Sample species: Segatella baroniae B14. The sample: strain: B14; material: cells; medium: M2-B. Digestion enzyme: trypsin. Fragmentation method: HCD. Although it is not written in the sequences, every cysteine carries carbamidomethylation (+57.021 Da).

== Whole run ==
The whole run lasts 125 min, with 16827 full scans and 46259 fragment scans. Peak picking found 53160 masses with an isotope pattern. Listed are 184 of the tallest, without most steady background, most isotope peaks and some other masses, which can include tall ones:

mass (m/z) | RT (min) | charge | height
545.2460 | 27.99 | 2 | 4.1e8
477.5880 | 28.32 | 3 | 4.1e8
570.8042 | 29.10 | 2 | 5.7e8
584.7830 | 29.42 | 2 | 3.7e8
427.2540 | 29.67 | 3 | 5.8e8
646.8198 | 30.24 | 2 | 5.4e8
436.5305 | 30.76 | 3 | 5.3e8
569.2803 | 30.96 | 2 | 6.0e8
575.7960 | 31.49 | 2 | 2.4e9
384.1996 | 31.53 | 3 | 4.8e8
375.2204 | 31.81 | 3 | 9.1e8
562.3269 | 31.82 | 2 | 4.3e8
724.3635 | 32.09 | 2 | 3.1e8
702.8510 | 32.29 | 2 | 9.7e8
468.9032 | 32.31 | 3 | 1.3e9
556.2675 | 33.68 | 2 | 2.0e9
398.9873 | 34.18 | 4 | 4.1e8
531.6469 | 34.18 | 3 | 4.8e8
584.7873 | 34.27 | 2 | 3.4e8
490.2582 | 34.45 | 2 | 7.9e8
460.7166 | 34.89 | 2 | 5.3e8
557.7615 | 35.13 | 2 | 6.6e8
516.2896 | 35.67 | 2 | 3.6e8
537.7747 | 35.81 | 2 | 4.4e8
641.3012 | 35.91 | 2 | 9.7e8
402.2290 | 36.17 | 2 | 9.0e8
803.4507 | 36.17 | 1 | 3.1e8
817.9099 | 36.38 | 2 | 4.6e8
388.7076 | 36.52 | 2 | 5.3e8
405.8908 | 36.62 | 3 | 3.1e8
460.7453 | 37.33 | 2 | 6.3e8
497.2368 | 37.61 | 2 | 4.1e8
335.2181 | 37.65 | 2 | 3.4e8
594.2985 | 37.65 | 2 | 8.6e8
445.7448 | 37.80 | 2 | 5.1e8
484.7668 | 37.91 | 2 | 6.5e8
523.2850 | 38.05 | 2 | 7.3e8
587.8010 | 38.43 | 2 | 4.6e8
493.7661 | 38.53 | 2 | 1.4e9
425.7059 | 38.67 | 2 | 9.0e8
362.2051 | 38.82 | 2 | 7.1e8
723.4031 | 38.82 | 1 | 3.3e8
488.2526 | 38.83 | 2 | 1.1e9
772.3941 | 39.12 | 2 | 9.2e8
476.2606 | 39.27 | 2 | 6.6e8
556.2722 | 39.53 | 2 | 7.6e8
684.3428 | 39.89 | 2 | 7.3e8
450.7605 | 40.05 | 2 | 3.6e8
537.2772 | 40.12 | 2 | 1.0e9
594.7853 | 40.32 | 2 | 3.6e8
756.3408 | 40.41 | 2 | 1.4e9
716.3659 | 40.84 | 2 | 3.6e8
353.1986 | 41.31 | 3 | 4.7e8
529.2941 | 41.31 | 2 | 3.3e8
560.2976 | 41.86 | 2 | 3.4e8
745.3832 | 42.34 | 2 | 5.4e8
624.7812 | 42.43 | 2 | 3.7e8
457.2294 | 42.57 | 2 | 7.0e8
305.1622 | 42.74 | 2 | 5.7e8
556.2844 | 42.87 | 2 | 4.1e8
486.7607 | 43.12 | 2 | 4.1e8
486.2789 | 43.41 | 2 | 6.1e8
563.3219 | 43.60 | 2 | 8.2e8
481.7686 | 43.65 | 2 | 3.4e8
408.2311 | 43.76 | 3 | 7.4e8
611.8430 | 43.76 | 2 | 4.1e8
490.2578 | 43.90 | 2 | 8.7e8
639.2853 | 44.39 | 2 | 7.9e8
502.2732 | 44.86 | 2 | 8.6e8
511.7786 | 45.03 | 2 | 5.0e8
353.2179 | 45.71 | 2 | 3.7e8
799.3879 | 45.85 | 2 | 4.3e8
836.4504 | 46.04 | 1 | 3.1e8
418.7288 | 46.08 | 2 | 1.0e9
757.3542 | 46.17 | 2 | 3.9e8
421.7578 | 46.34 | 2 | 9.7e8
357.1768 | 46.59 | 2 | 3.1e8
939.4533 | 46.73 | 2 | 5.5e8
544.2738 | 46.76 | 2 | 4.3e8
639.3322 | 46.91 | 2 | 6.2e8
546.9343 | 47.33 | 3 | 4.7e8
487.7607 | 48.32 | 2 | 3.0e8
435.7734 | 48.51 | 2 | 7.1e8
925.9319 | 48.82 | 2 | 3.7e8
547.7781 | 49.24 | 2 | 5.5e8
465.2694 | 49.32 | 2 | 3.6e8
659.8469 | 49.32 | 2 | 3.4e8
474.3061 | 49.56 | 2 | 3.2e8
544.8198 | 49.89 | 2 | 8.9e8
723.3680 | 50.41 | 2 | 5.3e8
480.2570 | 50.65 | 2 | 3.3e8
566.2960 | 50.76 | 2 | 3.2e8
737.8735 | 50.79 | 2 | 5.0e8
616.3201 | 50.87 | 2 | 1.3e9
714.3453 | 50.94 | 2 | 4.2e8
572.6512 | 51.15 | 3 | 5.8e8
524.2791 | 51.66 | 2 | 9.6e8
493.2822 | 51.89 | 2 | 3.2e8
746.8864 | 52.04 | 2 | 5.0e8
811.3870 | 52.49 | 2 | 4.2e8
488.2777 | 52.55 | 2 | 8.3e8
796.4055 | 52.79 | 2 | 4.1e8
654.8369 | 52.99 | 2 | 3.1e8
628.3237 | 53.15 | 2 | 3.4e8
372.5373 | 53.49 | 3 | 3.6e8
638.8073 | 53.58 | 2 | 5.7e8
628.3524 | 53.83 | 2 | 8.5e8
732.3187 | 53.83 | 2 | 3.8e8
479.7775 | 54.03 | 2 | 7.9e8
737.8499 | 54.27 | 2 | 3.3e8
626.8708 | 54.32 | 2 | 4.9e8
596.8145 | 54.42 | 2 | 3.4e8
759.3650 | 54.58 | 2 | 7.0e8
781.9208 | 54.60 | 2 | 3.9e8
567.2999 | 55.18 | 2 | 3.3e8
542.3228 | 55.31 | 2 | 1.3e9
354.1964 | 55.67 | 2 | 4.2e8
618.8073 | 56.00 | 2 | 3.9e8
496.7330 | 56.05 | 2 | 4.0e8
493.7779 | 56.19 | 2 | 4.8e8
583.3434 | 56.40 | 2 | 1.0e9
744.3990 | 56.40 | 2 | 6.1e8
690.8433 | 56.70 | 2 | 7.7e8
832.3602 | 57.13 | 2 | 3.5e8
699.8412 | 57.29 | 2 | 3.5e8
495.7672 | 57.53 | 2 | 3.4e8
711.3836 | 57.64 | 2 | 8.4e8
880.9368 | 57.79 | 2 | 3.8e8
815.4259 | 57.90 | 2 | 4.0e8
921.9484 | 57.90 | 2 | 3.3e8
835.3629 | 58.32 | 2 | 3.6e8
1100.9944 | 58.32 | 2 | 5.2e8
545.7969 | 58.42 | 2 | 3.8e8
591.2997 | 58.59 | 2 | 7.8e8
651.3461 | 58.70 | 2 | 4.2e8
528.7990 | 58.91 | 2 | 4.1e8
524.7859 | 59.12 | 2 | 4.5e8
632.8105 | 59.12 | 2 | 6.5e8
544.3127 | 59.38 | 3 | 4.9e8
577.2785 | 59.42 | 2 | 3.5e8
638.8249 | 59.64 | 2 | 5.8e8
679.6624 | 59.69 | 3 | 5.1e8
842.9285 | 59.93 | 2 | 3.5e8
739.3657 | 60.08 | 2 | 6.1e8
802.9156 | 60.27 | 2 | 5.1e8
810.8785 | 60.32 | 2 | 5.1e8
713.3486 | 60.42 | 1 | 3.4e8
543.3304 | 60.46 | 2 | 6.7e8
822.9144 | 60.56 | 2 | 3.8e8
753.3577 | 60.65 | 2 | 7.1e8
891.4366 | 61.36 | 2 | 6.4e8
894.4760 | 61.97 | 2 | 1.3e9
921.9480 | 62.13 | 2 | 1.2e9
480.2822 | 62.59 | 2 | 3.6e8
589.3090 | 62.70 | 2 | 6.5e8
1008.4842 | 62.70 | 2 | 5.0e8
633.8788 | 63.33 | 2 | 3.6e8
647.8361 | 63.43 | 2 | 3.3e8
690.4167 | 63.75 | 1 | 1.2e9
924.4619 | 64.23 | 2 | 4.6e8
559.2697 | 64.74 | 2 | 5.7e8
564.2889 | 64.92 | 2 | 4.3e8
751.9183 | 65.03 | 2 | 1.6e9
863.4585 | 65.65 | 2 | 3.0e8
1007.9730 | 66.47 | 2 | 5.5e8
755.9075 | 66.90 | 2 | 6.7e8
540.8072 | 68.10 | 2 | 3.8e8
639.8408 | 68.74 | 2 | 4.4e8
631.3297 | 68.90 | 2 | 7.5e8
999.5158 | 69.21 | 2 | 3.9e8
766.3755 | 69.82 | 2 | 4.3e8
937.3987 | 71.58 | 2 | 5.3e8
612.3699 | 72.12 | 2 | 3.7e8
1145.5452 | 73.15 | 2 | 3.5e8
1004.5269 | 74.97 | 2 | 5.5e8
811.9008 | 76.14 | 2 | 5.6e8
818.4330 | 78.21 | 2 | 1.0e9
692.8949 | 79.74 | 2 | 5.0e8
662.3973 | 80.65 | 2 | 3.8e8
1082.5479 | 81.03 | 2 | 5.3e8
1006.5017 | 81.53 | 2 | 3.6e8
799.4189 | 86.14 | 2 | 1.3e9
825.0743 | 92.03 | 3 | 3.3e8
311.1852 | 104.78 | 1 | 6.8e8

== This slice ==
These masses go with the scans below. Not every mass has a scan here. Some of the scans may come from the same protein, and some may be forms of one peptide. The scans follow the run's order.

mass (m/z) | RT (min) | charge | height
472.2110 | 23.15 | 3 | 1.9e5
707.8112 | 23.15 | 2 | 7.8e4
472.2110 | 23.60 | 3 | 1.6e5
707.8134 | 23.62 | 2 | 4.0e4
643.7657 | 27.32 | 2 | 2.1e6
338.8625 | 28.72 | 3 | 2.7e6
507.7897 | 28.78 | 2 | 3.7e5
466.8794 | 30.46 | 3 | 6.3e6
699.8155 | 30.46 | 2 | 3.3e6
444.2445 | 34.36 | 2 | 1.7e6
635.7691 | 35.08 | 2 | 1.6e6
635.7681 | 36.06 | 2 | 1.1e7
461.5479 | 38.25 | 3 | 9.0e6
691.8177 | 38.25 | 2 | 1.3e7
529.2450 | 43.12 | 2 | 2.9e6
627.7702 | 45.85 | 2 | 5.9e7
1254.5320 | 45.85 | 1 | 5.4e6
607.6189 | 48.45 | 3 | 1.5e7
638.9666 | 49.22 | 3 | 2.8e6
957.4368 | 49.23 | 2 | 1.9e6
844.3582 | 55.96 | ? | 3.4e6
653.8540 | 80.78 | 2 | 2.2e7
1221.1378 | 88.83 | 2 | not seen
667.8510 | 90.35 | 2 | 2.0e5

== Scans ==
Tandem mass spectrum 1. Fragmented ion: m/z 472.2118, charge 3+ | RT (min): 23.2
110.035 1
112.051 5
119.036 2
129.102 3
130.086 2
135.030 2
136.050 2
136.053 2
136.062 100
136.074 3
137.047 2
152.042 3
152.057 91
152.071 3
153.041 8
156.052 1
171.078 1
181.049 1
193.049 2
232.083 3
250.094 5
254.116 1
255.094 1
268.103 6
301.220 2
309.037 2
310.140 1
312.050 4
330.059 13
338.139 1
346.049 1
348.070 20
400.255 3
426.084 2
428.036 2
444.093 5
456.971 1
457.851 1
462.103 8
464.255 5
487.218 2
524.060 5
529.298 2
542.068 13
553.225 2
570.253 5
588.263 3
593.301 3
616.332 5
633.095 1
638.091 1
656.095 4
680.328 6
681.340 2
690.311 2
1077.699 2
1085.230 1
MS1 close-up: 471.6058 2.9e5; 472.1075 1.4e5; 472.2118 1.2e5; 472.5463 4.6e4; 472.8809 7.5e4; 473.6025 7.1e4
Peptide candidates:
1. KDNETM[Oxidation]SEGM[Oxidation]IK (strong, 90%)
From: Putative nitroreductase family protein (PBR_1659, D8DVQ1, Segatella baroniae)
Ions assigned:
464.255 y4
593.301 y5
680.328 y6
487.218 b4
588.263 b5
129.102 y1-H2O
130.086 y1-NH3
400.255 y4-CH4SO
529.298 y5-CH4SO
616.332 y6-CH4SO
171.078 b3-NH3(2+)
570.253 b5-H2O

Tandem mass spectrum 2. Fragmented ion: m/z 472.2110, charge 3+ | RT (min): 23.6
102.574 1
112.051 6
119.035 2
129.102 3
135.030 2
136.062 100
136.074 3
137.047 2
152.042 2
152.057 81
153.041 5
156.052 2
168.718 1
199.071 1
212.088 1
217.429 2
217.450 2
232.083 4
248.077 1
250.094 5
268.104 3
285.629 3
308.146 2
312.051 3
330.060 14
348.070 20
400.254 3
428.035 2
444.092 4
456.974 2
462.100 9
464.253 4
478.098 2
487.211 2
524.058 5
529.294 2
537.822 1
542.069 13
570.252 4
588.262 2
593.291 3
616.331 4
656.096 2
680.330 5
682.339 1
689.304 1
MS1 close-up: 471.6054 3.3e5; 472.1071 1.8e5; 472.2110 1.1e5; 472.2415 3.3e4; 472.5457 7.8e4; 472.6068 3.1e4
The same precursor as scan 1 and at about the same time. Recurring here: that scan's b4, b5, y4, y5 and y6.
Peptide candidates:
1. KDNETM[Oxidation]SEGM[Oxidation]IK (strong, 90%)
From: Putative nitroreductase family protein (PBR_1659, D8DVQ1, Segatella baroniae)
Ions assigned:
464.253 y4
593.291 y5
680.330 y6
487.211 b4
588.262 b5
129.102 y1-H2O
400.254 y4-CH4SO
529.294 y5-CH4SO
616.331 y6-CH4SO
570.252 b5-H2O
285.629 b5-H2O(2+)

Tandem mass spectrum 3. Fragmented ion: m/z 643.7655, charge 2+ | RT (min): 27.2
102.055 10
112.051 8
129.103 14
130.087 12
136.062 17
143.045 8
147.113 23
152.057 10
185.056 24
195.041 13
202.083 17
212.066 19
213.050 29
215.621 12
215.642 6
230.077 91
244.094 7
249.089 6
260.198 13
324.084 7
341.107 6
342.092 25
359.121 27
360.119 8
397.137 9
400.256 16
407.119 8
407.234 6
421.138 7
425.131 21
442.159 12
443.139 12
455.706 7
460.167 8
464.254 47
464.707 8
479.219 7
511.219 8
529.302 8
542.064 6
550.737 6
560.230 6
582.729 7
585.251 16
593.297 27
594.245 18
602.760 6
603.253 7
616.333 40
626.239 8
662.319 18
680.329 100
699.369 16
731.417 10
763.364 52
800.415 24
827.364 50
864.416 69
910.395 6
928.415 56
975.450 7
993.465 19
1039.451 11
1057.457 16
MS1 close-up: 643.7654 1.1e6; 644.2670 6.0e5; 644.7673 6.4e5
Compared with scan 2, the neutral mass is about 128.09 Da lighter. Shared peaks include scan 2's y4, y5 and y6. Shifted by that mass: that scan's b4 to 359.121 (b3 here), b5 to 460.167 (b4 here).
Peptide candidates:
1. DNETM[Oxidation]SEGM[Oxidation]IK (very strong, 99%)
From: Putative nitroreductase family protein (PBR_1659, D8DVQ1, Segatella baroniae)
Ions assigned:
147.113 y1
260.198 y2
407.234 y3
464.254 y4
593.297 y5
680.329 y6
827.364 y7
928.415 y8
464.707 y8(2+)
1057.457 y9
230.077 b2
359.121 b3
460.167 b4
129.103 y1-H2O
130.087 y1-NH3
400.256 y4-CH4SO
529.302 y5-CH4SO
616.333 y6-CH4SO
662.319 y6-H2O
763.364 y7-CH4SO
864.416 y8-CH4SO
910.395 y8-H2O
455.706 y8-H2O(2+)
1039.451 y9-H2O
212.066 b2-H2O
213.050 b2-NH3
341.107 b3-H2O
342.092 b3-NH3
442.159 b4-H2O
443.139 b4-NH3
202.083 a2
244.094 internal NE
249.089 internal TM[Oxidation]
421.138 internal M[Oxidation]SEG
102.055 Imm-E

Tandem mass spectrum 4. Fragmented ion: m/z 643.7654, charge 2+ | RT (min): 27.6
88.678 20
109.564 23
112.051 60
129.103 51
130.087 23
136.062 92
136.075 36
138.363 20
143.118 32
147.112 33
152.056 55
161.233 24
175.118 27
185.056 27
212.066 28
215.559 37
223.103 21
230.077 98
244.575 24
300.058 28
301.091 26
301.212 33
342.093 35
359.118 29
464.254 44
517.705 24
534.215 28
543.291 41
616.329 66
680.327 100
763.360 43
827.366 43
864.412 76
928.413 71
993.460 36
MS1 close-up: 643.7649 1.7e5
Same precursor as scan 3 and at about the same time. Shared peaks include scan 3's b2, b3, y1, y4, y6, y7 and y8.
Peptide candidates:
1. DNETM[Oxidation]SEGM[Oxidation]IK (very strong, 99%)
From: Putative nitroreductase family protein (PBR_1659, D8DVQ1, Segatella baroniae)
Ions assigned:
147.112 y1
464.254 y4
680.327 y6
827.366 y7
928.413 y8
230.077 b2
359.118 b3
129.103 y1-H2O
130.087 y1-NH3
616.329 y6-CH4SO
864.412 y8-CH4SO
993.460 y9-CH4SO
212.066 b2-H2O
342.093 b3-NH3

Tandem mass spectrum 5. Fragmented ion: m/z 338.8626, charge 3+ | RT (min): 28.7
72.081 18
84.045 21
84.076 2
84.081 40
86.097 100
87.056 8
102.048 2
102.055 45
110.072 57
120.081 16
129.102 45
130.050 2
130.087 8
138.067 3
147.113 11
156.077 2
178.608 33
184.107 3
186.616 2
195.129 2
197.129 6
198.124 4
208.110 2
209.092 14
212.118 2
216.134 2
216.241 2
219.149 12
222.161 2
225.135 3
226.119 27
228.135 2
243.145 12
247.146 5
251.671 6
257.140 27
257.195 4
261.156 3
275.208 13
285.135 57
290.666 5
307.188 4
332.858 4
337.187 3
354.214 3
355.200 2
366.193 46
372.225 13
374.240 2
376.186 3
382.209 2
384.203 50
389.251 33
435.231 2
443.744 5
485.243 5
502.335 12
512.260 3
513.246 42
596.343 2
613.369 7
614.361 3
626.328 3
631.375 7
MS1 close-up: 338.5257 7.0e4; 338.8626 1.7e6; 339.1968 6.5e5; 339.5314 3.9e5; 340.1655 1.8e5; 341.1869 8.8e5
Peptide candidates:
1. HFVEINKK (very strong, 99%)
From: Putative nitroreductase family protein (PBR_1659, D8DVQ1, Segatella baroniae)
Ions assigned:
147.113 y1
275.208 y2
389.251 y3
195.129 y3(2+)
502.335 y4
251.671 y4(2+)
631.375 y5
285.135 b2
384.203 b3
513.246 b4
626.328 b5
129.102 y1-H2O
130.087 y1-NH3
257.195 y2-H2O
372.225 y3-NH3
186.616 y3-NH3(2+)
613.369 y5-H2O
307.188 y5-H2O(2+)
366.193 b3-H2O
257.140 a2
332.858 precursor-H2O(3+)
219.149 internal FV-CO
228.135 internal IN
243.145 internal NK
247.146 internal FV
376.186 internal FVE
72.081 Imm-V
84.045 Imm-E-H2O
84.081 Imm-K-NH3
86.097 Imm-L/I
87.056 Imm-N
102.055 Imm-E
110.072 Imm-H
120.081 Imm-F

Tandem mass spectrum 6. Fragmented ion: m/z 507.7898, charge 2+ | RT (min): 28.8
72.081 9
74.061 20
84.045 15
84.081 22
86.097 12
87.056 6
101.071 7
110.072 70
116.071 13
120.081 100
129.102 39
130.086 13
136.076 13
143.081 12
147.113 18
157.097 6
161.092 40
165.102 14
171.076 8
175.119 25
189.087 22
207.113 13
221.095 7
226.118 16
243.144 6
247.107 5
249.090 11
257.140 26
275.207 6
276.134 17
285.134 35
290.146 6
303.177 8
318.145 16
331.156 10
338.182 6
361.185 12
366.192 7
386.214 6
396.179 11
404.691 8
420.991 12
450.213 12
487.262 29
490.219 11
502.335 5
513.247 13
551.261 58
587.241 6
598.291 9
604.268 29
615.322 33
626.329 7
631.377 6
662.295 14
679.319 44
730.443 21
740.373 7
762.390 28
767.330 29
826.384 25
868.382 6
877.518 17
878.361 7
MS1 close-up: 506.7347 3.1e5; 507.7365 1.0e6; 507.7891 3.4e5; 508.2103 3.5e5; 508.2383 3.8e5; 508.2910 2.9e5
The same neutral mass as scan 5, in a different charge state and at about the same time. Recurring here: that scan's b2, b4, b5, y1, y2, y4 and y5.
Peptide candidates:
1. HFVEINKK (very strong, 99%)
From: Putative nitroreductase family protein (PBR_1659, D8DVQ1, Segatella baroniae)
Ions assigned:
147.113 y1
275.207 y2
502.335 y4
631.377 y5
730.443 y6
877.518 y7
285.134 b2
513.247 b4
626.329 b5
740.373 b6
129.102 y1-H2O
130.086 y1-NH3
366.192 b3-H2O
257.140 a2
72.081 Imm-V
84.045 Imm-E-H2O
84.081 Imm-K-NH3
86.097 Imm-L/I
87.056 Imm-N
110.072 Imm-H
120.081 Imm-F
Probably co-isolated: TSFQTM[Oxidation]QR (2+), giving y1 175.119, b2 189.087, y2 303.177, y3 450.213, y4 551.261, y5 679.319, y6 826.384

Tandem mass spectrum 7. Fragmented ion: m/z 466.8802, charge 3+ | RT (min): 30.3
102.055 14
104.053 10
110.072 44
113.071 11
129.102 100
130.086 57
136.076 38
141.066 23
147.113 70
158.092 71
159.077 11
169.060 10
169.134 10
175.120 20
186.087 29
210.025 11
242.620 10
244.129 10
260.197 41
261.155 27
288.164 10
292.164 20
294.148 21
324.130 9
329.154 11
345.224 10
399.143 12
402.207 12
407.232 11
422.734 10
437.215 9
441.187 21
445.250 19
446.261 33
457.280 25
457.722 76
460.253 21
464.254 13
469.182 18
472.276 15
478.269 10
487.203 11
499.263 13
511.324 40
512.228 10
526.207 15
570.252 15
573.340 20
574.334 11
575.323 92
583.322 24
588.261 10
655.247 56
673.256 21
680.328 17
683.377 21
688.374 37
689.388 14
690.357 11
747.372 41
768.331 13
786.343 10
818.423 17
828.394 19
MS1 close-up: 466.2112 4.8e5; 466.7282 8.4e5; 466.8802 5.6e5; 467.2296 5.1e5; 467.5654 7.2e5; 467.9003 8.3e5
Relative to scan 2, the neutral mass is about 15.99 Da lighter. The peaks in common include scan 2's b5, y4 and y6.
Peptide candidates:
1. KDNETMSEGM[Oxidation]IK (very strong, 99%)
From: Putative nitroreductase family protein (PBR_1659, D8DVQ1, Segatella baroniae)
Ions assigned:
147.113 y1
260.197 y2
407.232 y3
464.254 y4
680.328 y6
244.129 b2
588.261 b5
129.102 y1-H2O
130.086 y1-NH3
512.228 y9-H2O(2+)
570.252 b5-H2O
102.055 Imm-E
104.053 Imm-M
Probably co-isolated: NAGDPALM[Oxidation]K (2+), giving b2 186.087, y2 294.148, y4 478.269, y5 575.323, y7 747.372, b8 786.343

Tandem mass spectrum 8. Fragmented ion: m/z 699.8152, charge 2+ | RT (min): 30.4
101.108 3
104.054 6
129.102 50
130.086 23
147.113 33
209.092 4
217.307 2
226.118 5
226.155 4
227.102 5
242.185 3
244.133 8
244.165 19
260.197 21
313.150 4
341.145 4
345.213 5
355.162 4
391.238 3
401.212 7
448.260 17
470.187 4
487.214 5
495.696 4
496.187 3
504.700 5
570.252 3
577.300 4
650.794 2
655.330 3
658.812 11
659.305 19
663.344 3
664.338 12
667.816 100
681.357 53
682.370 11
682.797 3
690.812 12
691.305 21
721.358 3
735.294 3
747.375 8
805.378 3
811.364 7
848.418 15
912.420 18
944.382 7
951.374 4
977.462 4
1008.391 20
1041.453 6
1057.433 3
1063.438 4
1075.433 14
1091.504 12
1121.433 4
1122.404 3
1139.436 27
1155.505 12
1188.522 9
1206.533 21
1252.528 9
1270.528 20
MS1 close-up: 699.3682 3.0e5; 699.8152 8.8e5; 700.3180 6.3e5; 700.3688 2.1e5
Same neutral mass as scan 7, in a different charge state and at about the same time. A modification may sit on another residue here, which would move the fragments between the two sites. The peaks in common include scan 7's b2, y1 and y2.
Peptide candidates:
1. KDNETM[Oxidation]SEGMIK (very strong, 99%)
From: Putative nitroreductase family protein (PBR_1659, D8DVQ1, Segatella baroniae)
Ions assigned:
147.113 y1
260.197 y2
391.238 y3
448.260 y4
577.300 y5
664.338 y6
811.364 y7
912.420 y8
1041.453 y9
1155.505 y10
1270.528 y11
244.133 b2
487.214 b4
735.294 b6
951.374 b8
1008.391 b9
504.700 b9(2+)
1139.436 b10
1252.528 b11
129.102 y1-H2O
130.086 y1-NH3
242.185 y2-H2O
747.375 y7-CH4SO
848.418 y8-CH4SO
977.462 y9-CH4SO
1091.504 y10-CH4SO
1206.533 y11-CH4SO
226.118 b2-H2O
227.102 b2-NH3
341.145 b3-NH3
470.187 b4-NH3
570.252 b5-H2O
495.696 b9-H2O(2+)
496.187 b9-NH3(2+)
1075.433 b10-CH4SO
1121.433 b10-H2O
1122.404 b10-NH3
1188.522 b11-CH4SO
101.108 a1
667.816 precursor-CH4SO(2+)
690.812 precursor-H2O(2+)
691.305 precursor-NH3(2+)
104.054 Imm-M

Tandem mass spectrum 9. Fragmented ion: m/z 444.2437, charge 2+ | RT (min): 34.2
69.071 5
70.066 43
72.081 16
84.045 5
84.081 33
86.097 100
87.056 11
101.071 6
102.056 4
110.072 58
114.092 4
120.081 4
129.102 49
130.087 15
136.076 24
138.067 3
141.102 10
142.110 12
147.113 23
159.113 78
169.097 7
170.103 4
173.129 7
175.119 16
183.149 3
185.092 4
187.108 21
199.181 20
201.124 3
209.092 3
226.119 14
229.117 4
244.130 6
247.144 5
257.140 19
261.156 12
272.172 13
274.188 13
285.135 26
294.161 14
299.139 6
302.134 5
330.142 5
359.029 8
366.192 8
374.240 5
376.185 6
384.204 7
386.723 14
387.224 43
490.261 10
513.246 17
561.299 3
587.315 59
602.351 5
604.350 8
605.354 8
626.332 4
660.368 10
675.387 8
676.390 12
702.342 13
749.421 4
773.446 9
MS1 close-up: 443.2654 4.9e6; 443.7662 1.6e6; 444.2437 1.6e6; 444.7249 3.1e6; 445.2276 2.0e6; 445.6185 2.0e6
Peptide candidates:
1. HFVEINK selected as M+1 (strong, 95%)
From: Putative nitroreductase family protein (PBR_1659, D8DVQ1, Segatella baroniae)
Ions assigned:
147.113 y1
261.156 y2
374.240 y3
602.351 y5
749.421 y6
285.135 b2
384.204 b3
513.246 b4
626.332 b5
129.102 y1-H2O
130.087 y1-NH3
244.130 y2-NH3
366.192 b3-H2O
257.140 a2
376.185 internal FVE
72.081 Imm-V
84.045 Imm-E-H2O
84.081 Imm-K-NH3
86.097 Imm-L/I
87.056 Imm-N
102.056 Imm-E
110.072 Imm-H
120.081 Imm-F

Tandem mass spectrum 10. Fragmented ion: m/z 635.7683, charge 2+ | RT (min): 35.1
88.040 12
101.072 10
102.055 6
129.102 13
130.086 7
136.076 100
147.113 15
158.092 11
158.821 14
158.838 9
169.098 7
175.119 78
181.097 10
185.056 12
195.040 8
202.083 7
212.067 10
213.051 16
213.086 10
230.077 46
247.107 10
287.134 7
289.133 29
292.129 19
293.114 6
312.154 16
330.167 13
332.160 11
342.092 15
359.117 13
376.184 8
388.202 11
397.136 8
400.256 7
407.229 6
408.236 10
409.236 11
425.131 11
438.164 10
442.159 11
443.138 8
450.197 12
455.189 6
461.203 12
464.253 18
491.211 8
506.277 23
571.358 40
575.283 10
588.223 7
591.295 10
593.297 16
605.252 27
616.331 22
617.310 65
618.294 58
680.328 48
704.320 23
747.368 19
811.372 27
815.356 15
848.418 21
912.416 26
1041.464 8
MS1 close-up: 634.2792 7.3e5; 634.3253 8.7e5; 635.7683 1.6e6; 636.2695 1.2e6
Against scan 4, the neutral mass is about 15.99 Da lighter. Recurring here: that scan's b2, b3, y1, y4 and y6. Moved by the same mass: that scan's y7 to 811.372, y8 to 912.416.
Peptide candidates:
1. DNETMSEGM[Oxidation]IK (very strong, 99%)
From: Putative nitroreductase family protein (PBR_1659, D8DVQ1, Segatella baroniae)
Ions assigned:
147.113 y1
407.229 y3
464.253 y4
593.297 y5
680.328 y6
811.372 y7
912.416 y8
1041.464 y9
230.077 b2
359.117 b3
129.102 y1-H2O
130.086 y1-NH3
400.256 y4-CH4SO
575.283 y5-H2O
616.331 y6-CH4SO
747.368 y7-CH4SO
848.418 y8-CH4SO
212.067 b2-H2O
213.051 b2-NH3
342.092 b3-NH3
442.159 b4-H2O
443.138 b4-NH3
88.040 a1
202.083 a2
102.055 Imm-E

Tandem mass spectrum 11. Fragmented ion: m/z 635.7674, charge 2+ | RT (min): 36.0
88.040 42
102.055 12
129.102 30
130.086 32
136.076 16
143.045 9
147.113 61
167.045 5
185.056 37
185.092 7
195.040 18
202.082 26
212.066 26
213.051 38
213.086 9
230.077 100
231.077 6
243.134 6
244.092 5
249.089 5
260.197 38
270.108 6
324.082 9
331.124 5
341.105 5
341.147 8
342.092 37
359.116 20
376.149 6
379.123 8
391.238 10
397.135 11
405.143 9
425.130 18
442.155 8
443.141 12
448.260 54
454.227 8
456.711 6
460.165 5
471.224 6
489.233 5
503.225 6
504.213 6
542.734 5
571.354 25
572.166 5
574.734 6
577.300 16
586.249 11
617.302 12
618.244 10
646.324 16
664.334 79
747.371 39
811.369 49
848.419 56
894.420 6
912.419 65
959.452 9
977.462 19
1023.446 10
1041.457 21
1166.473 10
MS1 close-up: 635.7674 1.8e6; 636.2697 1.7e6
The same precursor as scan 10. A modification may sit on another residue here, which would move the fragments between the two sites. The peaks in common include that scan's b2, b3, y1, y7, y8 and y9.
Peptide candidates:
1. DNETM[Oxidation]SEGMIK (very strong, 99%)
From: Putative nitroreductase family protein (PBR_1659, D8DVQ1, Segatella baroniae)
Ions assigned:
147.113 y1
260.197 y2
391.238 y3
448.260 y4
577.300 y5
664.334 y6
811.369 y7
912.419 y8
456.711 y8(2+)
1041.457 y9
230.077 b2
359.116 b3
460.165 b4
129.102 y1-H2O
130.086 y1-NH3
646.324 y6-H2O
747.371 y7-CH4SO
848.419 y8-CH4SO
977.462 y9-CH4SO
1023.446 y9-H2O
212.066 b2-H2O
213.051 b2-NH3
341.105 b3-H2O
342.092 b3-NH3
442.155 b4-H2O
443.141 b4-NH3
88.040 a1
202.082 a2
331.124 a3
244.092 internal NE
249.089 internal TM[Oxidation]
405.143 internal SEGM
102.055 Imm-E

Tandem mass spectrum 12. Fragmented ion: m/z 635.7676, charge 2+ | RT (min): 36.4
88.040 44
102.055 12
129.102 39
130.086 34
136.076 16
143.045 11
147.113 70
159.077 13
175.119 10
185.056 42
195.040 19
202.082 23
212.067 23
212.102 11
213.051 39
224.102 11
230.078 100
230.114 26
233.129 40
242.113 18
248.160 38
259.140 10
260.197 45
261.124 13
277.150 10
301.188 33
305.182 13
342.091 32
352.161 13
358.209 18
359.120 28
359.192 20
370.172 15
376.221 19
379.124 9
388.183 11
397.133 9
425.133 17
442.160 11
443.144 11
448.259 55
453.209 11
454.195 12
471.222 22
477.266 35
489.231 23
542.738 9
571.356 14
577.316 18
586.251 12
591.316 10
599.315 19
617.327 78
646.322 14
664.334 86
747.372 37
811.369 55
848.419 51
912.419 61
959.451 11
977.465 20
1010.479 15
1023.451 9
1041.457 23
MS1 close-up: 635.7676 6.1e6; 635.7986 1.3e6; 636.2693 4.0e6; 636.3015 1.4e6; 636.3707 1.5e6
The same precursor as scan 11 and at about the same time. Shared peaks include that scan's b3, y1, y2, y4, y6, y7, y8 and y9.
Peptide candidates:
1. DNETM[Oxidation]SEGMIK (very strong, 99%)
From: Putative nitroreductase family protein (PBR_1659, D8DVQ1, Segatella baroniae)
Ions assigned:
147.113 y1
260.197 y2
448.259 y4
664.334 y6
811.369 y7
912.419 y8
1041.457 y9
230.078 b2
359.120 b3
129.102 y1-H2O
130.086 y1-NH3
646.322 y6-H2O
747.372 y7-CH4SO
848.419 y8-CH4SO
977.465 y9-CH4SO
1023.451 y9-H2O
212.067 b2-H2O
213.051 b2-NH3
342.091 b3-NH3
442.160 b4-H2O
443.144 b4-NH3
88.040 a1
202.082 a2
102.055 Imm-E

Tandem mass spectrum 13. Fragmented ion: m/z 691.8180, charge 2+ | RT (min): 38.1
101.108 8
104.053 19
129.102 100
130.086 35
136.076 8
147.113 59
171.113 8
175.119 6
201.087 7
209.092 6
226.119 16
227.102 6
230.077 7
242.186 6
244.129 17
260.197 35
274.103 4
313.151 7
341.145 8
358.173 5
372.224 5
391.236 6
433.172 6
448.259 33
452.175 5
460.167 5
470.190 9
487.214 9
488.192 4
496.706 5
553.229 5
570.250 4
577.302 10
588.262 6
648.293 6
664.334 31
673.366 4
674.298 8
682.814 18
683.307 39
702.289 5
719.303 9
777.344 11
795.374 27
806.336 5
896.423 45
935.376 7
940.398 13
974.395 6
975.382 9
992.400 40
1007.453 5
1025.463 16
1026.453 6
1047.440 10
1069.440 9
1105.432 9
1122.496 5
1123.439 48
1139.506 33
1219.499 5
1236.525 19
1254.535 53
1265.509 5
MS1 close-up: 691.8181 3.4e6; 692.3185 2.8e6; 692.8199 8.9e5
Against scan 8, the neutral mass is about 15.99 Da lighter. Recurring here: that scan's b2, b4, y1, y2, y3, y4, y5 and y6. Moved by the same mass, divided by the ion's charge: that scan's b6 to 719.303, b8 to 935.376, b9 to 992.400, b9(2+) to 496.706, b10 to 1123.439.
Peptide candidates:
1. KDNETMSEGMIK (very strong, 99%)
From: Putative nitroreductase family protein (PBR_1659, D8DVQ1, Segatella baroniae)
Ions assigned:
147.113 y1
260.197 y2
391.236 y3
448.259 y4
577.302 y5
664.334 y6
795.374 y7
896.423 y8
1025.463 y9
1139.506 y10
1254.535 y11
244.129 b2
358.173 b3
487.214 b4
588.262 b5
719.303 b6
806.336 b7
935.376 b8
992.400 b9
496.706 b9(2+)
1123.439 b10
1236.525 b11
129.102 y1-H2O
130.086 y1-NH3
242.186 y2-H2O
1007.453 y9-H2O
226.119 b2-H2O
227.102 b2-NH3
341.145 b3-NH3
470.190 b4-NH3
974.395 b9-H2O
488.192 b9-NH3(2+)
1105.432 b10-H2O
1219.499 b11-NH3
101.108 a1
682.814 precursor-H2O(2+)
683.307 precursor-NH3(2+)
230.077 internal DN
274.103 internal SEG
460.167 internal DNET
104.053 Imm-M

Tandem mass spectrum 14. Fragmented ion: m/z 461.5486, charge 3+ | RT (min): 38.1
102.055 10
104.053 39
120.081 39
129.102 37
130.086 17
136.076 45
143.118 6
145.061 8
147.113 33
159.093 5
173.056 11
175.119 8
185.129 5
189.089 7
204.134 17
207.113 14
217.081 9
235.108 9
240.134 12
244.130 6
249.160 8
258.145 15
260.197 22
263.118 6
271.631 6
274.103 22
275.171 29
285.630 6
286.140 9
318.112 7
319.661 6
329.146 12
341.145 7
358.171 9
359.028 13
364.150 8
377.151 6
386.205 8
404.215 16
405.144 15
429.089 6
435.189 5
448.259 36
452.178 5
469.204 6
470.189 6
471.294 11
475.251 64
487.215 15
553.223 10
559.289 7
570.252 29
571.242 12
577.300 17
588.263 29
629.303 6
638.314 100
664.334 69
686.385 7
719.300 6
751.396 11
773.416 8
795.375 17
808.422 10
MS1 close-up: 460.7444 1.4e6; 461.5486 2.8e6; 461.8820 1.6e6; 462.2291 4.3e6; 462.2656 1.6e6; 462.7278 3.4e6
Same neutral mass as scan 13, in a different charge state and at about the same time. Shared peaks include scan 13's b5, b6, y1, y2, y4, y5, y6 and y7.
Peptide candidates:
1. KDNETMSEGMIK (very strong, 99%)
From: Putative nitroreductase family protein (PBR_1659, D8DVQ1, Segatella baroniae)
Ions assigned:
147.113 y1
260.197 y2
448.259 y4
577.300 y5
664.334 y6
795.375 y7
570.252 y10(2+)
244.130 b2
358.171 b3
487.215 b4
588.263 b5
719.300 b6
129.102 y1-H2O
130.086 y1-NH3
559.289 y5-H2O
341.145 b3-NH3
469.204 b4-H2O
470.189 b4-NH3
235.108 b4-H2O(2+)
285.630 b5-H2O(2+)
553.223 b10-H2O(2+)
274.103 internal SEG
318.112 internal EGM
405.144 internal MSEG
102.055 Imm-E
104.053 Imm-M

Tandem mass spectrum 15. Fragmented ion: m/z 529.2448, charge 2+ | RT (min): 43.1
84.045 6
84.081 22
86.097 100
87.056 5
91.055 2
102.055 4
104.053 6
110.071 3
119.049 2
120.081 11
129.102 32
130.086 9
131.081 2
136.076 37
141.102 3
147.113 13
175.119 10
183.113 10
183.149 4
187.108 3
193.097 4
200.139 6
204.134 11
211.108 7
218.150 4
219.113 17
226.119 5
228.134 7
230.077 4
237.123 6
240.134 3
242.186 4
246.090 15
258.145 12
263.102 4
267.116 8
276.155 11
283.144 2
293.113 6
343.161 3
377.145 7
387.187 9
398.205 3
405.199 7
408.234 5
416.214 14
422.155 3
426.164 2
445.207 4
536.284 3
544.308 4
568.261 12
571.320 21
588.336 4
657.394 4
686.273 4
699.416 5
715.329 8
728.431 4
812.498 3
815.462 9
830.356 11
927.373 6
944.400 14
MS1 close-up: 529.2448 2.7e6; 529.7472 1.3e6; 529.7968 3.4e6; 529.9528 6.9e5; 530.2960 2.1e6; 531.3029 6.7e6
Peptide candidates:
1. INDFYEEK (very strong, 99%)
From: Putative nitroreductase family protein (PBR_1659, D8DVQ1, Segatella baroniae)
Ions assigned:
147.113 y1
276.155 y2
405.199 y3
568.261 y4
715.329 y5
830.356 y6
944.400 y7
228.134 b2
343.161 b3
129.102 y1-H2O
130.086 y1-NH3
258.145 y2-H2O
387.187 y3-H2O
927.373 y7-NH3
211.108 b2-NH3
200.139 a2
230.077 internal ND
263.102 internal DF
293.113 internal YE
377.145 internal NDF
422.155 internal YEE
426.164 internal DFY
84.045 Imm-E-H2O
84.081 Imm-K-NH3
86.097 Imm-L/I
87.056 Imm-N
102.055 Imm-E
120.081 Imm-F
136.076 Imm-Y

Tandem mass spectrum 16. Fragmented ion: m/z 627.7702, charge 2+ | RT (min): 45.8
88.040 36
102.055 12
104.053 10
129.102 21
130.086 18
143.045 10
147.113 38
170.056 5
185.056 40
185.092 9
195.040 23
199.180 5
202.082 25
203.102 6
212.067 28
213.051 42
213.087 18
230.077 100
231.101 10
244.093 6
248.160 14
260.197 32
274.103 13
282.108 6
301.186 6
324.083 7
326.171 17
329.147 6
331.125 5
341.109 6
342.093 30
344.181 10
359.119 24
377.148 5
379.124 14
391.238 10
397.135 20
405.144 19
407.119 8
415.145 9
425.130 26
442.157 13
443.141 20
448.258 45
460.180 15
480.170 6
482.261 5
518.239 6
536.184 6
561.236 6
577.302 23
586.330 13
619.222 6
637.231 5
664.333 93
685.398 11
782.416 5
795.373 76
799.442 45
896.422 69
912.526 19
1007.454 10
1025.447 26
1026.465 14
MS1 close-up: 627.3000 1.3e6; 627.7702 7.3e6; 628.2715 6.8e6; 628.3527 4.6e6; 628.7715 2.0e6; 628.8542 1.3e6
Relative to scan 11, this peptide measures about 15.99 Da lighter. Shared peaks include scan 11's b2, b3, y1, y2, y3, y4, y5 and y6. Shifted by that mass: scan 11's y7 to 795.373, y8 to 896.422.
Peptide candidates:
1. DNETMSEGMIK (very strong, 99%)
From: Putative nitroreductase family protein (PBR_1659, D8DVQ1, Segatella baroniae)
Ions assigned:
147.113 y1
260.197 y2
391.238 y3
448.258 y4
577.302 y5
664.333 y6
795.373 y7
896.422 y8
230.077 b2
359.119 b3
129.102 y1-H2O
130.086 y1-NH3
1007.454 y9-H2O
212.067 b2-H2O
213.051 b2-NH3
341.109 b3-H2O
342.093 b3-NH3
442.157 b4-H2O
443.141 b4-NH3
88.040 a1
202.082 a2
331.125 a3
244.093 internal NE
274.103 internal SEG
405.144 internal MSEG
102.055 Imm-E
104.053 Imm-M

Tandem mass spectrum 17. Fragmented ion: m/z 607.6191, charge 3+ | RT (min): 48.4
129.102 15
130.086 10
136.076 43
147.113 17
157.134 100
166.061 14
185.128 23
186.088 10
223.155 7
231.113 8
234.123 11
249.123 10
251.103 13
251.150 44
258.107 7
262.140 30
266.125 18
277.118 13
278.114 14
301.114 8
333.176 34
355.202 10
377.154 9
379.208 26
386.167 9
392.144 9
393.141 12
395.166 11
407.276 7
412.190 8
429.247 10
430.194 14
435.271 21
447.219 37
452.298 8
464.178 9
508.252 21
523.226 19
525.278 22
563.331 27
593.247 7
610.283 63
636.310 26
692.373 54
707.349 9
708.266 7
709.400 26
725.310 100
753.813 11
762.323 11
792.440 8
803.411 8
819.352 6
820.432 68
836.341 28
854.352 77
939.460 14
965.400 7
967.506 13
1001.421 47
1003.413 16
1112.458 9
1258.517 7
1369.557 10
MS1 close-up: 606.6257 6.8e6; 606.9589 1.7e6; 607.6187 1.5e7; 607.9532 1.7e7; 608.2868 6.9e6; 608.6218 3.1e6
Peptide candidates:
1. AIIHQEQFEDYNADK (very strong, 99%)
From: Putative nitroreductase family protein (PBR_1659, D8DVQ1, Segatella baroniae)
Ions assigned:
147.113 y1
262.140 y2
333.176 y3
447.219 y4
610.283 y5
725.310 y6
854.352 y7
1001.421 y8
1258.517 y10
762.323 y12(2+)
185.128 b2
435.271 b4
563.331 b5
692.373 b6
820.432 b7
967.506 b8
129.102 y1-H2O
130.086 y1-NH3
430.194 y4-NH3
836.341 y7-H2O
1112.458 y9-NH3
1369.557 y11-NH3
753.813 y12-NH3(2+)
803.411 b7-NH3
157.134 a2
407.276 a4
792.440 a7
186.088 internal NA
223.155 internal IH-CO
249.123 internal FE-CO
251.150 internal IH
258.107 internal QE
266.125 internal HQ
277.118 internal FE
278.114 internal YN
301.114 internal NAD
377.154 internal HQE-H2O
379.208 internal IHQ
386.167 internal QEQ
392.144 internal FED
393.141 internal DYN
395.166 internal HQE
464.178 internal DYNA
508.252 internal IHQE
523.226 internal HQEQ
136.076 Imm-Y

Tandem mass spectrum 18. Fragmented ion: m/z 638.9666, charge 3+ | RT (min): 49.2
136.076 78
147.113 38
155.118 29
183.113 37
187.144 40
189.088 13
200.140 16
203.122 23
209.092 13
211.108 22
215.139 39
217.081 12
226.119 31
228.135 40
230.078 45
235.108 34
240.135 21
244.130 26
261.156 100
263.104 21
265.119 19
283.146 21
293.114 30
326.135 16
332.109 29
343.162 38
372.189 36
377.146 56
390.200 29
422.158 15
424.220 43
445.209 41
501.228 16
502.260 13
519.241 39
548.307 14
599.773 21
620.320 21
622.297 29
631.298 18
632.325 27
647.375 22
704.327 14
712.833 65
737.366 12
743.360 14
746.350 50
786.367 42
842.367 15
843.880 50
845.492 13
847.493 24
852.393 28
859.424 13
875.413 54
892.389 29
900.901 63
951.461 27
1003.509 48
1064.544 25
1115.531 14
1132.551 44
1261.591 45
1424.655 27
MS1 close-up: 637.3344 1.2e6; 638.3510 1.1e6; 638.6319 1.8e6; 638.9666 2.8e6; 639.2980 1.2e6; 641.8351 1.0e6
Peptide candidates:
1. INDFYEEKENLEENK selected as M+1 (very strong, 99%)
From: Putative nitroreductase family protein (PBR_1659, D8DVQ1, Segatella baroniae)
Ions assigned:
147.113 y1
261.156 y2
390.200 y3
519.241 y4
632.325 y5
875.413 y7
1003.509 y8
502.260 y8(2+)
1132.551 y9
1261.591 y10
631.298 y10(2+)
1424.655 y11
712.833 y11(2+)
786.367 y12(2+)
843.880 y13(2+)
900.901 y14(2+)
228.135 b2
343.162 b3
244.130 y2-NH3
372.189 y3-H2O
501.228 y4-H2O
1115.531 y9-NH3
622.297 y10-H2O(2+)
892.389 y14-NH3(2+)
211.108 b2-NH3
326.135 b3-NH3
200.140 a2
230.078 internal ND
235.108 internal DF-CO
263.104 internal DF
265.119 internal YE-CO
293.114 internal YE
377.146 internal NDF
422.158 internal YEE
136.076 Imm-Y

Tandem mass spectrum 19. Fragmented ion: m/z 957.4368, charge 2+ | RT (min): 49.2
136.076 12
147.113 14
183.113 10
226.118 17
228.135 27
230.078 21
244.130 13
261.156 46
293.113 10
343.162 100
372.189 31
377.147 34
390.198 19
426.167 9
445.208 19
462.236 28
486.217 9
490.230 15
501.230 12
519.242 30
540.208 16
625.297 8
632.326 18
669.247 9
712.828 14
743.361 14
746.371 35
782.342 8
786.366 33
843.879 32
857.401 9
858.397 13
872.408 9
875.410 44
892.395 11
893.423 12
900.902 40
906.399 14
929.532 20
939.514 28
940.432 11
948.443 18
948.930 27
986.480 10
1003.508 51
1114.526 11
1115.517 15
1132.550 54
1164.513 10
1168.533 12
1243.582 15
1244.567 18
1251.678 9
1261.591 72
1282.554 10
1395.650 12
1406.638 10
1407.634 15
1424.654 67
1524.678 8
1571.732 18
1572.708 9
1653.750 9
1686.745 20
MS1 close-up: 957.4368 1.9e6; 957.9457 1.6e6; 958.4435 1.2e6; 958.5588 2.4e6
Against scan 15, the neutral mass is about 856.38 Da heavier. Shared peaks include that scan's b2, b3 and y1. Moved by the same mass: that scan's y2 to 1132.550 (y9 here), y3 to 1261.591 (y10 here), y4 to 1424.654 (y11 here), y5 to 1571.732 (y12 here), y6 to 1686.745 (y13 here).
Peptide candidates:
1. INDFYEEKENLEENK (very strong, 99%)
From: Putative nitroreductase family protein (PBR_1659, D8DVQ1, Segatella baroniae)
Ions assigned:
147.113 y1
261.156 y2
390.198 y3
519.242 y4
632.326 y5
746.371 y6
875.410 y7
1003.508 y8
1132.550 y9
1261.591 y10
1424.654 y11
712.828 y11(2+)
1571.732 y12
786.366 y12(2+)
1686.745 y13
843.879 y13(2+)
900.902 y14(2+)
228.135 b2
343.162 b3
490.230 b4
782.342 b6
1282.554 b10
1395.650 b11
1524.678 b12
244.130 y2-NH3
372.189 y3-H2O
501.230 y4-H2O
857.401 y7-H2O
986.480 y8-NH3
1115.517 y9-NH3
1243.582 y10-H2O
1244.567 y10-NH3
1406.638 y11-H2O
1407.634 y11-NH3
892.395 y14-NH3(2+)
462.236 a4
948.443 precursor-H2O(2+)
948.930 precursor-NH3(2+)
230.078 internal ND
293.113 internal YE
377.147 internal NDF
426.167 internal DFY
486.217 internal ENLE
540.208 internal NDFY
136.076 Imm-Y

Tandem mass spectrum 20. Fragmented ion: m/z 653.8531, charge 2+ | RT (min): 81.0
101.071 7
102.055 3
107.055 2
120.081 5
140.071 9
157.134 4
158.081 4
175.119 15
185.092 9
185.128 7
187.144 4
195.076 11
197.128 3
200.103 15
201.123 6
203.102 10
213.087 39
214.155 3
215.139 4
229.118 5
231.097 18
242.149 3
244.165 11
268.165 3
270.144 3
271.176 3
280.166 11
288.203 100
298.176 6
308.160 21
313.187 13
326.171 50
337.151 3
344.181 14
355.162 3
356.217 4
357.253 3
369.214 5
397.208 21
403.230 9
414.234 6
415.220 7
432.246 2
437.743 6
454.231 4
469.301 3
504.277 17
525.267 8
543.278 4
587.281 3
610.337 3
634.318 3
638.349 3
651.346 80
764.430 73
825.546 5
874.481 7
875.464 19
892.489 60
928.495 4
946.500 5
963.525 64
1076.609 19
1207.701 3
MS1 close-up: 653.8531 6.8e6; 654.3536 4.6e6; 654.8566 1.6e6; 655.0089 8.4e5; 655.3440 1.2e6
Peptide candidates:
1. ETLAQIFTDIR (very strong, 99%)
From: Putative nitroreductase family protein (PBR_1659, D8DVQ1, Segatella baroniae)
Ions assigned:
175.119 y1
288.203 y2
403.230 y3
504.277 y4
651.346 y5
764.430 y6
892.489 y7
963.525 y8
1076.609 y9
231.097 b2
344.181 b3
415.220 b4
543.278 b5
271.176 y2-NH3
634.318 y5-NH3
874.481 y7-H2O
875.464 y7-NH3
437.743 y7-H2O(2+)
946.500 y8-NH3
213.087 b2-H2O
397.208 b4-H2O
525.267 b5-H2O
638.349 b6-H2O
102.055 a1
203.102 a2
157.134 internal LA-CO
185.128 internal LA
187.144 internal TL-CO
197.128 internal TL-H2O
200.103 internal AQ
201.123 internal DI-CO
214.155 internal QI-CO
215.139 internal TL
229.118 internal DI
242.149 internal QI
313.187 internal LAQ
414.234 internal TLAQ
101.071 Imm-Q
120.081 Imm-F

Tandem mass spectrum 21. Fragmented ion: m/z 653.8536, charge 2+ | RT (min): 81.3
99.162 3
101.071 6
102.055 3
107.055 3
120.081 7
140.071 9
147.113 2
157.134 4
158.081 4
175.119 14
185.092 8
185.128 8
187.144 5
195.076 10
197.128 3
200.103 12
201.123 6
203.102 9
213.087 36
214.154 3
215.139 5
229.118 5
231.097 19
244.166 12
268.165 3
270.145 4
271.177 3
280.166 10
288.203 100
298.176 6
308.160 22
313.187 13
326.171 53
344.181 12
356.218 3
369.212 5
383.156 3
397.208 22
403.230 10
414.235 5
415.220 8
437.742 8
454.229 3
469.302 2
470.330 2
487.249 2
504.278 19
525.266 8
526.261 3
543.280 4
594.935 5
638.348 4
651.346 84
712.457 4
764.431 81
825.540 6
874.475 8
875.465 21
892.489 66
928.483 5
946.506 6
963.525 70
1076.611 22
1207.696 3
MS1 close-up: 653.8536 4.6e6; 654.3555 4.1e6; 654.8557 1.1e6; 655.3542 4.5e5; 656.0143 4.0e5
The same precursor as scan 20 and at about the same time. The peaks in common include scan 20's y2, y3, y4, y5, y6, y7, y8 and y9.
Peptide candidates:
1. ETLAQIFTDIR (very strong, 99%)
From: Putative nitroreductase family protein (PBR_1659, D8DVQ1, Segatella baroniae)
Ions assigned:
175.119 y1
288.203 y2
403.230 y3
504.278 y4
651.346 y5
764.431 y6
892.489 y7
963.525 y8
1076.611 y9
231.097 b2
344.181 b3
415.220 b4
543.280 b5
271.177 y2-NH3
487.249 y4-NH3
874.475 y7-H2O
875.465 y7-NH3
437.742 y7-H2O(2+)
946.506 y8-NH3
213.087 b2-H2O
397.208 b4-H2O
525.266 b5-H2O
638.348 b6-H2O
102.055 a1
203.102 a2
157.134 internal LA-CO
185.128 internal LA
187.144 internal TL-CO
197.128 internal TL-H2O
200.103 internal AQ
201.123 internal DI-CO
215.139 internal TL
229.118 internal DI
313.187 internal LAQ
414.235 internal TLAQ
101.071 Imm-Q
120.081 Imm-F

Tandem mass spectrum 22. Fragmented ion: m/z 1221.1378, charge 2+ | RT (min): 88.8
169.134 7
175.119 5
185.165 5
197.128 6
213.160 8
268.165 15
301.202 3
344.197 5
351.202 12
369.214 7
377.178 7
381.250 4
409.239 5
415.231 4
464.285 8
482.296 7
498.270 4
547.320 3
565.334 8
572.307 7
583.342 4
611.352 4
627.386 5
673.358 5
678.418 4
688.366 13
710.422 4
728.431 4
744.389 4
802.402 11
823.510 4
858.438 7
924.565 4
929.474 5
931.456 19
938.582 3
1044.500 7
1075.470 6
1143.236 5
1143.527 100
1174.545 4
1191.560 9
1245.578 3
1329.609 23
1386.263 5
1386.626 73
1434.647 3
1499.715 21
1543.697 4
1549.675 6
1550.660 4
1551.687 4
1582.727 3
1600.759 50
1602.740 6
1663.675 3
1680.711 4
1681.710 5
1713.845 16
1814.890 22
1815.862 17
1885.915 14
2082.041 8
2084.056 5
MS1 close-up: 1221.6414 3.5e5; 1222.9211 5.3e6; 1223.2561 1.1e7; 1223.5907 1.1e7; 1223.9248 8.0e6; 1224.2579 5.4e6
Peptide candidates:
1. LVFPVATITLGWPDENPTLSDR (very strong, 99%)
From: Putative nitroreductase family protein (PBR_1659, D8DVQ1, Segatella baroniae)
Ions assigned:
175.119 y1
377.178 y3
688.366 y6
802.402 y7
931.456 y8
1143.527 y10
1329.609 y11
1386.626 y12
1499.715 y13
1600.759 y14
1713.845 y15
1814.890 y16
1885.915 y17
2082.041 y19
213.160 b2
627.386 b6
728.431 b7
710.422 b7-H2O
823.510 b8-H2O
924.565 b9-H2O
185.165 a2
169.134 internal PV-CO
197.128 internal PV
268.165 internal PVA
344.197 internal VFP
369.214 internal PVAT
415.231 internal FPVA
482.296 internal PVATI
583.342 internal PVATIT

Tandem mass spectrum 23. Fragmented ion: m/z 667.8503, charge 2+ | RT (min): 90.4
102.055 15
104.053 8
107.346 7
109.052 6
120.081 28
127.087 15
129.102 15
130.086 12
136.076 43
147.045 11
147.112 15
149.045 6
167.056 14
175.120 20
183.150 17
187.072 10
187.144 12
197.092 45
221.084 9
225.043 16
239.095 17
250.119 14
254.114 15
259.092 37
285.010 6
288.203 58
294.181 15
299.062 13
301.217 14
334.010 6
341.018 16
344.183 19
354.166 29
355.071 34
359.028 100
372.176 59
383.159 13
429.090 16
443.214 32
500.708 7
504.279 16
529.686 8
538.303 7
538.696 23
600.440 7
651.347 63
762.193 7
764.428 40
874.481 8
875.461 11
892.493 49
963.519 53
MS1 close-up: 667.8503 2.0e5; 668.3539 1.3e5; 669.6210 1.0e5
Against scan 21, this peptide measures about 27.99 Da heavier. Shared peaks include that scan's y1, y2, y4, y5, y6, y7 and y8. Moved by the same mass: scan 21's b2 to 259.092, b3 to 372.176, b4 to 443.214.
Peptide candidates:
1. [Formyl]-ETLAQIFTDIR (moderate, 80%)
2. ET[Formyl]LAQIFTDIR (very weak, 10%)
Same sequence; the site is what is uncertain.
From: Putative nitroreductase family protein (PBR_1659, D8DVQ1, Segatella baroniae)
Ions assigned, assuming the first:
175.120 y1
288.203 y2
504.279 y4
651.347 y5
764.428 y6
892.493 y7
963.519 y8
259.092 b2
372.176 b3
443.214 b4
874.481 y7-H2O
875.461 y7-NH3
354.166 b3-H2O
344.183 a3
102.055 Imm-E
120.081 Imm-F

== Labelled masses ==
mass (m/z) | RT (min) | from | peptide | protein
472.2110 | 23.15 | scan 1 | KDNETM[Oxidation]SEGM[Oxidation]IK | Putative nitroreductase family protein (D8DVQ1)
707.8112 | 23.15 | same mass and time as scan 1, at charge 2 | KDNETM[Oxidation]SEGM[Oxidation]IK | Putative nitroreductase family protein (D8DVQ1)
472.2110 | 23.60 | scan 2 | KDNETM[Oxidation]SEGM[Oxidation]IK | Putative nitroreductase family protein (D8DVQ1)
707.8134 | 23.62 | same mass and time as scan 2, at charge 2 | KDNETM[Oxidation]SEGM[Oxidation]IK | Putative nitroreductase family protein (D8DVQ1)
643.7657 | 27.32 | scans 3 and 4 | DNETM[Oxidation]SEGM[Oxidation]IK | Putative nitroreductase family protein (D8DVQ1)
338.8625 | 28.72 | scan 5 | HFVEINKK | Putative nitroreductase family protein (D8DVQ1)
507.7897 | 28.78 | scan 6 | HFVEINKK | Putative nitroreductase family protein (D8DVQ1)
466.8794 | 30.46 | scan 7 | KDNETMSEGM[Oxidation]IK | Putative nitroreductase family protein (D8DVQ1)
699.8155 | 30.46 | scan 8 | KDNETM[Oxidation]SEGMIK | Putative nitroreductase family protein (D8DVQ1)
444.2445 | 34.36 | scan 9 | HFVEINK selected as M+1 | Putative nitroreductase family protein (D8DVQ1)
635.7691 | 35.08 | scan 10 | DNETMSEGM[Oxidation]IK | Putative nitroreductase family protein (D8DVQ1)
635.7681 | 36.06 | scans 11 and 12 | DNETM[Oxidation]SEGMIK | Putative nitroreductase family protein (D8DVQ1)
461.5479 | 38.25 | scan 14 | KDNETMSEGMIK | Putative nitroreductase family protein (D8DVQ1)
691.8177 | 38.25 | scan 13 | KDNETMSEGMIK | Putative nitroreductase family protein (D8DVQ1)
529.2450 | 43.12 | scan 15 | INDFYEEK | Putative nitroreductase family protein (D8DVQ1)
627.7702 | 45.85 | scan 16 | DNETMSEGMIK | Putative nitroreductase family protein (D8DVQ1)
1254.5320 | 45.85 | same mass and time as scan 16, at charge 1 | DNETMSEGMIK | Putative nitroreductase family protein (D8DVQ1)
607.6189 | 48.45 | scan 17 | AIIHQEQFEDYNADK | Putative nitroreductase family protein (D8DVQ1)
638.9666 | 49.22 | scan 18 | INDFYEEKENLEENK selected as M+1 | Putative nitroreductase family protein (D8DVQ1)
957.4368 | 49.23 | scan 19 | INDFYEEKENLEENK | Putative nitroreductase family protein (D8DVQ1)
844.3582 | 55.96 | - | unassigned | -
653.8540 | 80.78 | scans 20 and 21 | ETLAQIFTDIR | Putative nitroreductase family protein (D8DVQ1)
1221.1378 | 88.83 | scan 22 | LVFPVATITLGWPDENPTLSDR | Putative nitroreductase family protein (D8DVQ1)
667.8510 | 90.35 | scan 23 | [Formyl]-ETLAQIFTDIR (site uncertain) | Putative nitroreductase family protein (D8DVQ1)

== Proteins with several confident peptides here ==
- Scans 1, 2, 3, 4, 5, 6, 7, 8, 9, 10, 11, 12, 13, 14, 15, 16, 17, 18, 19, 20, 21, 22 and 23: 9 peptides of Putative nitroreductase family protein (PBR_1659, D8DVQ1, Segatella baroniae). These scans cover residues 148-169, 174-222 and 226-237 of its 246 residues.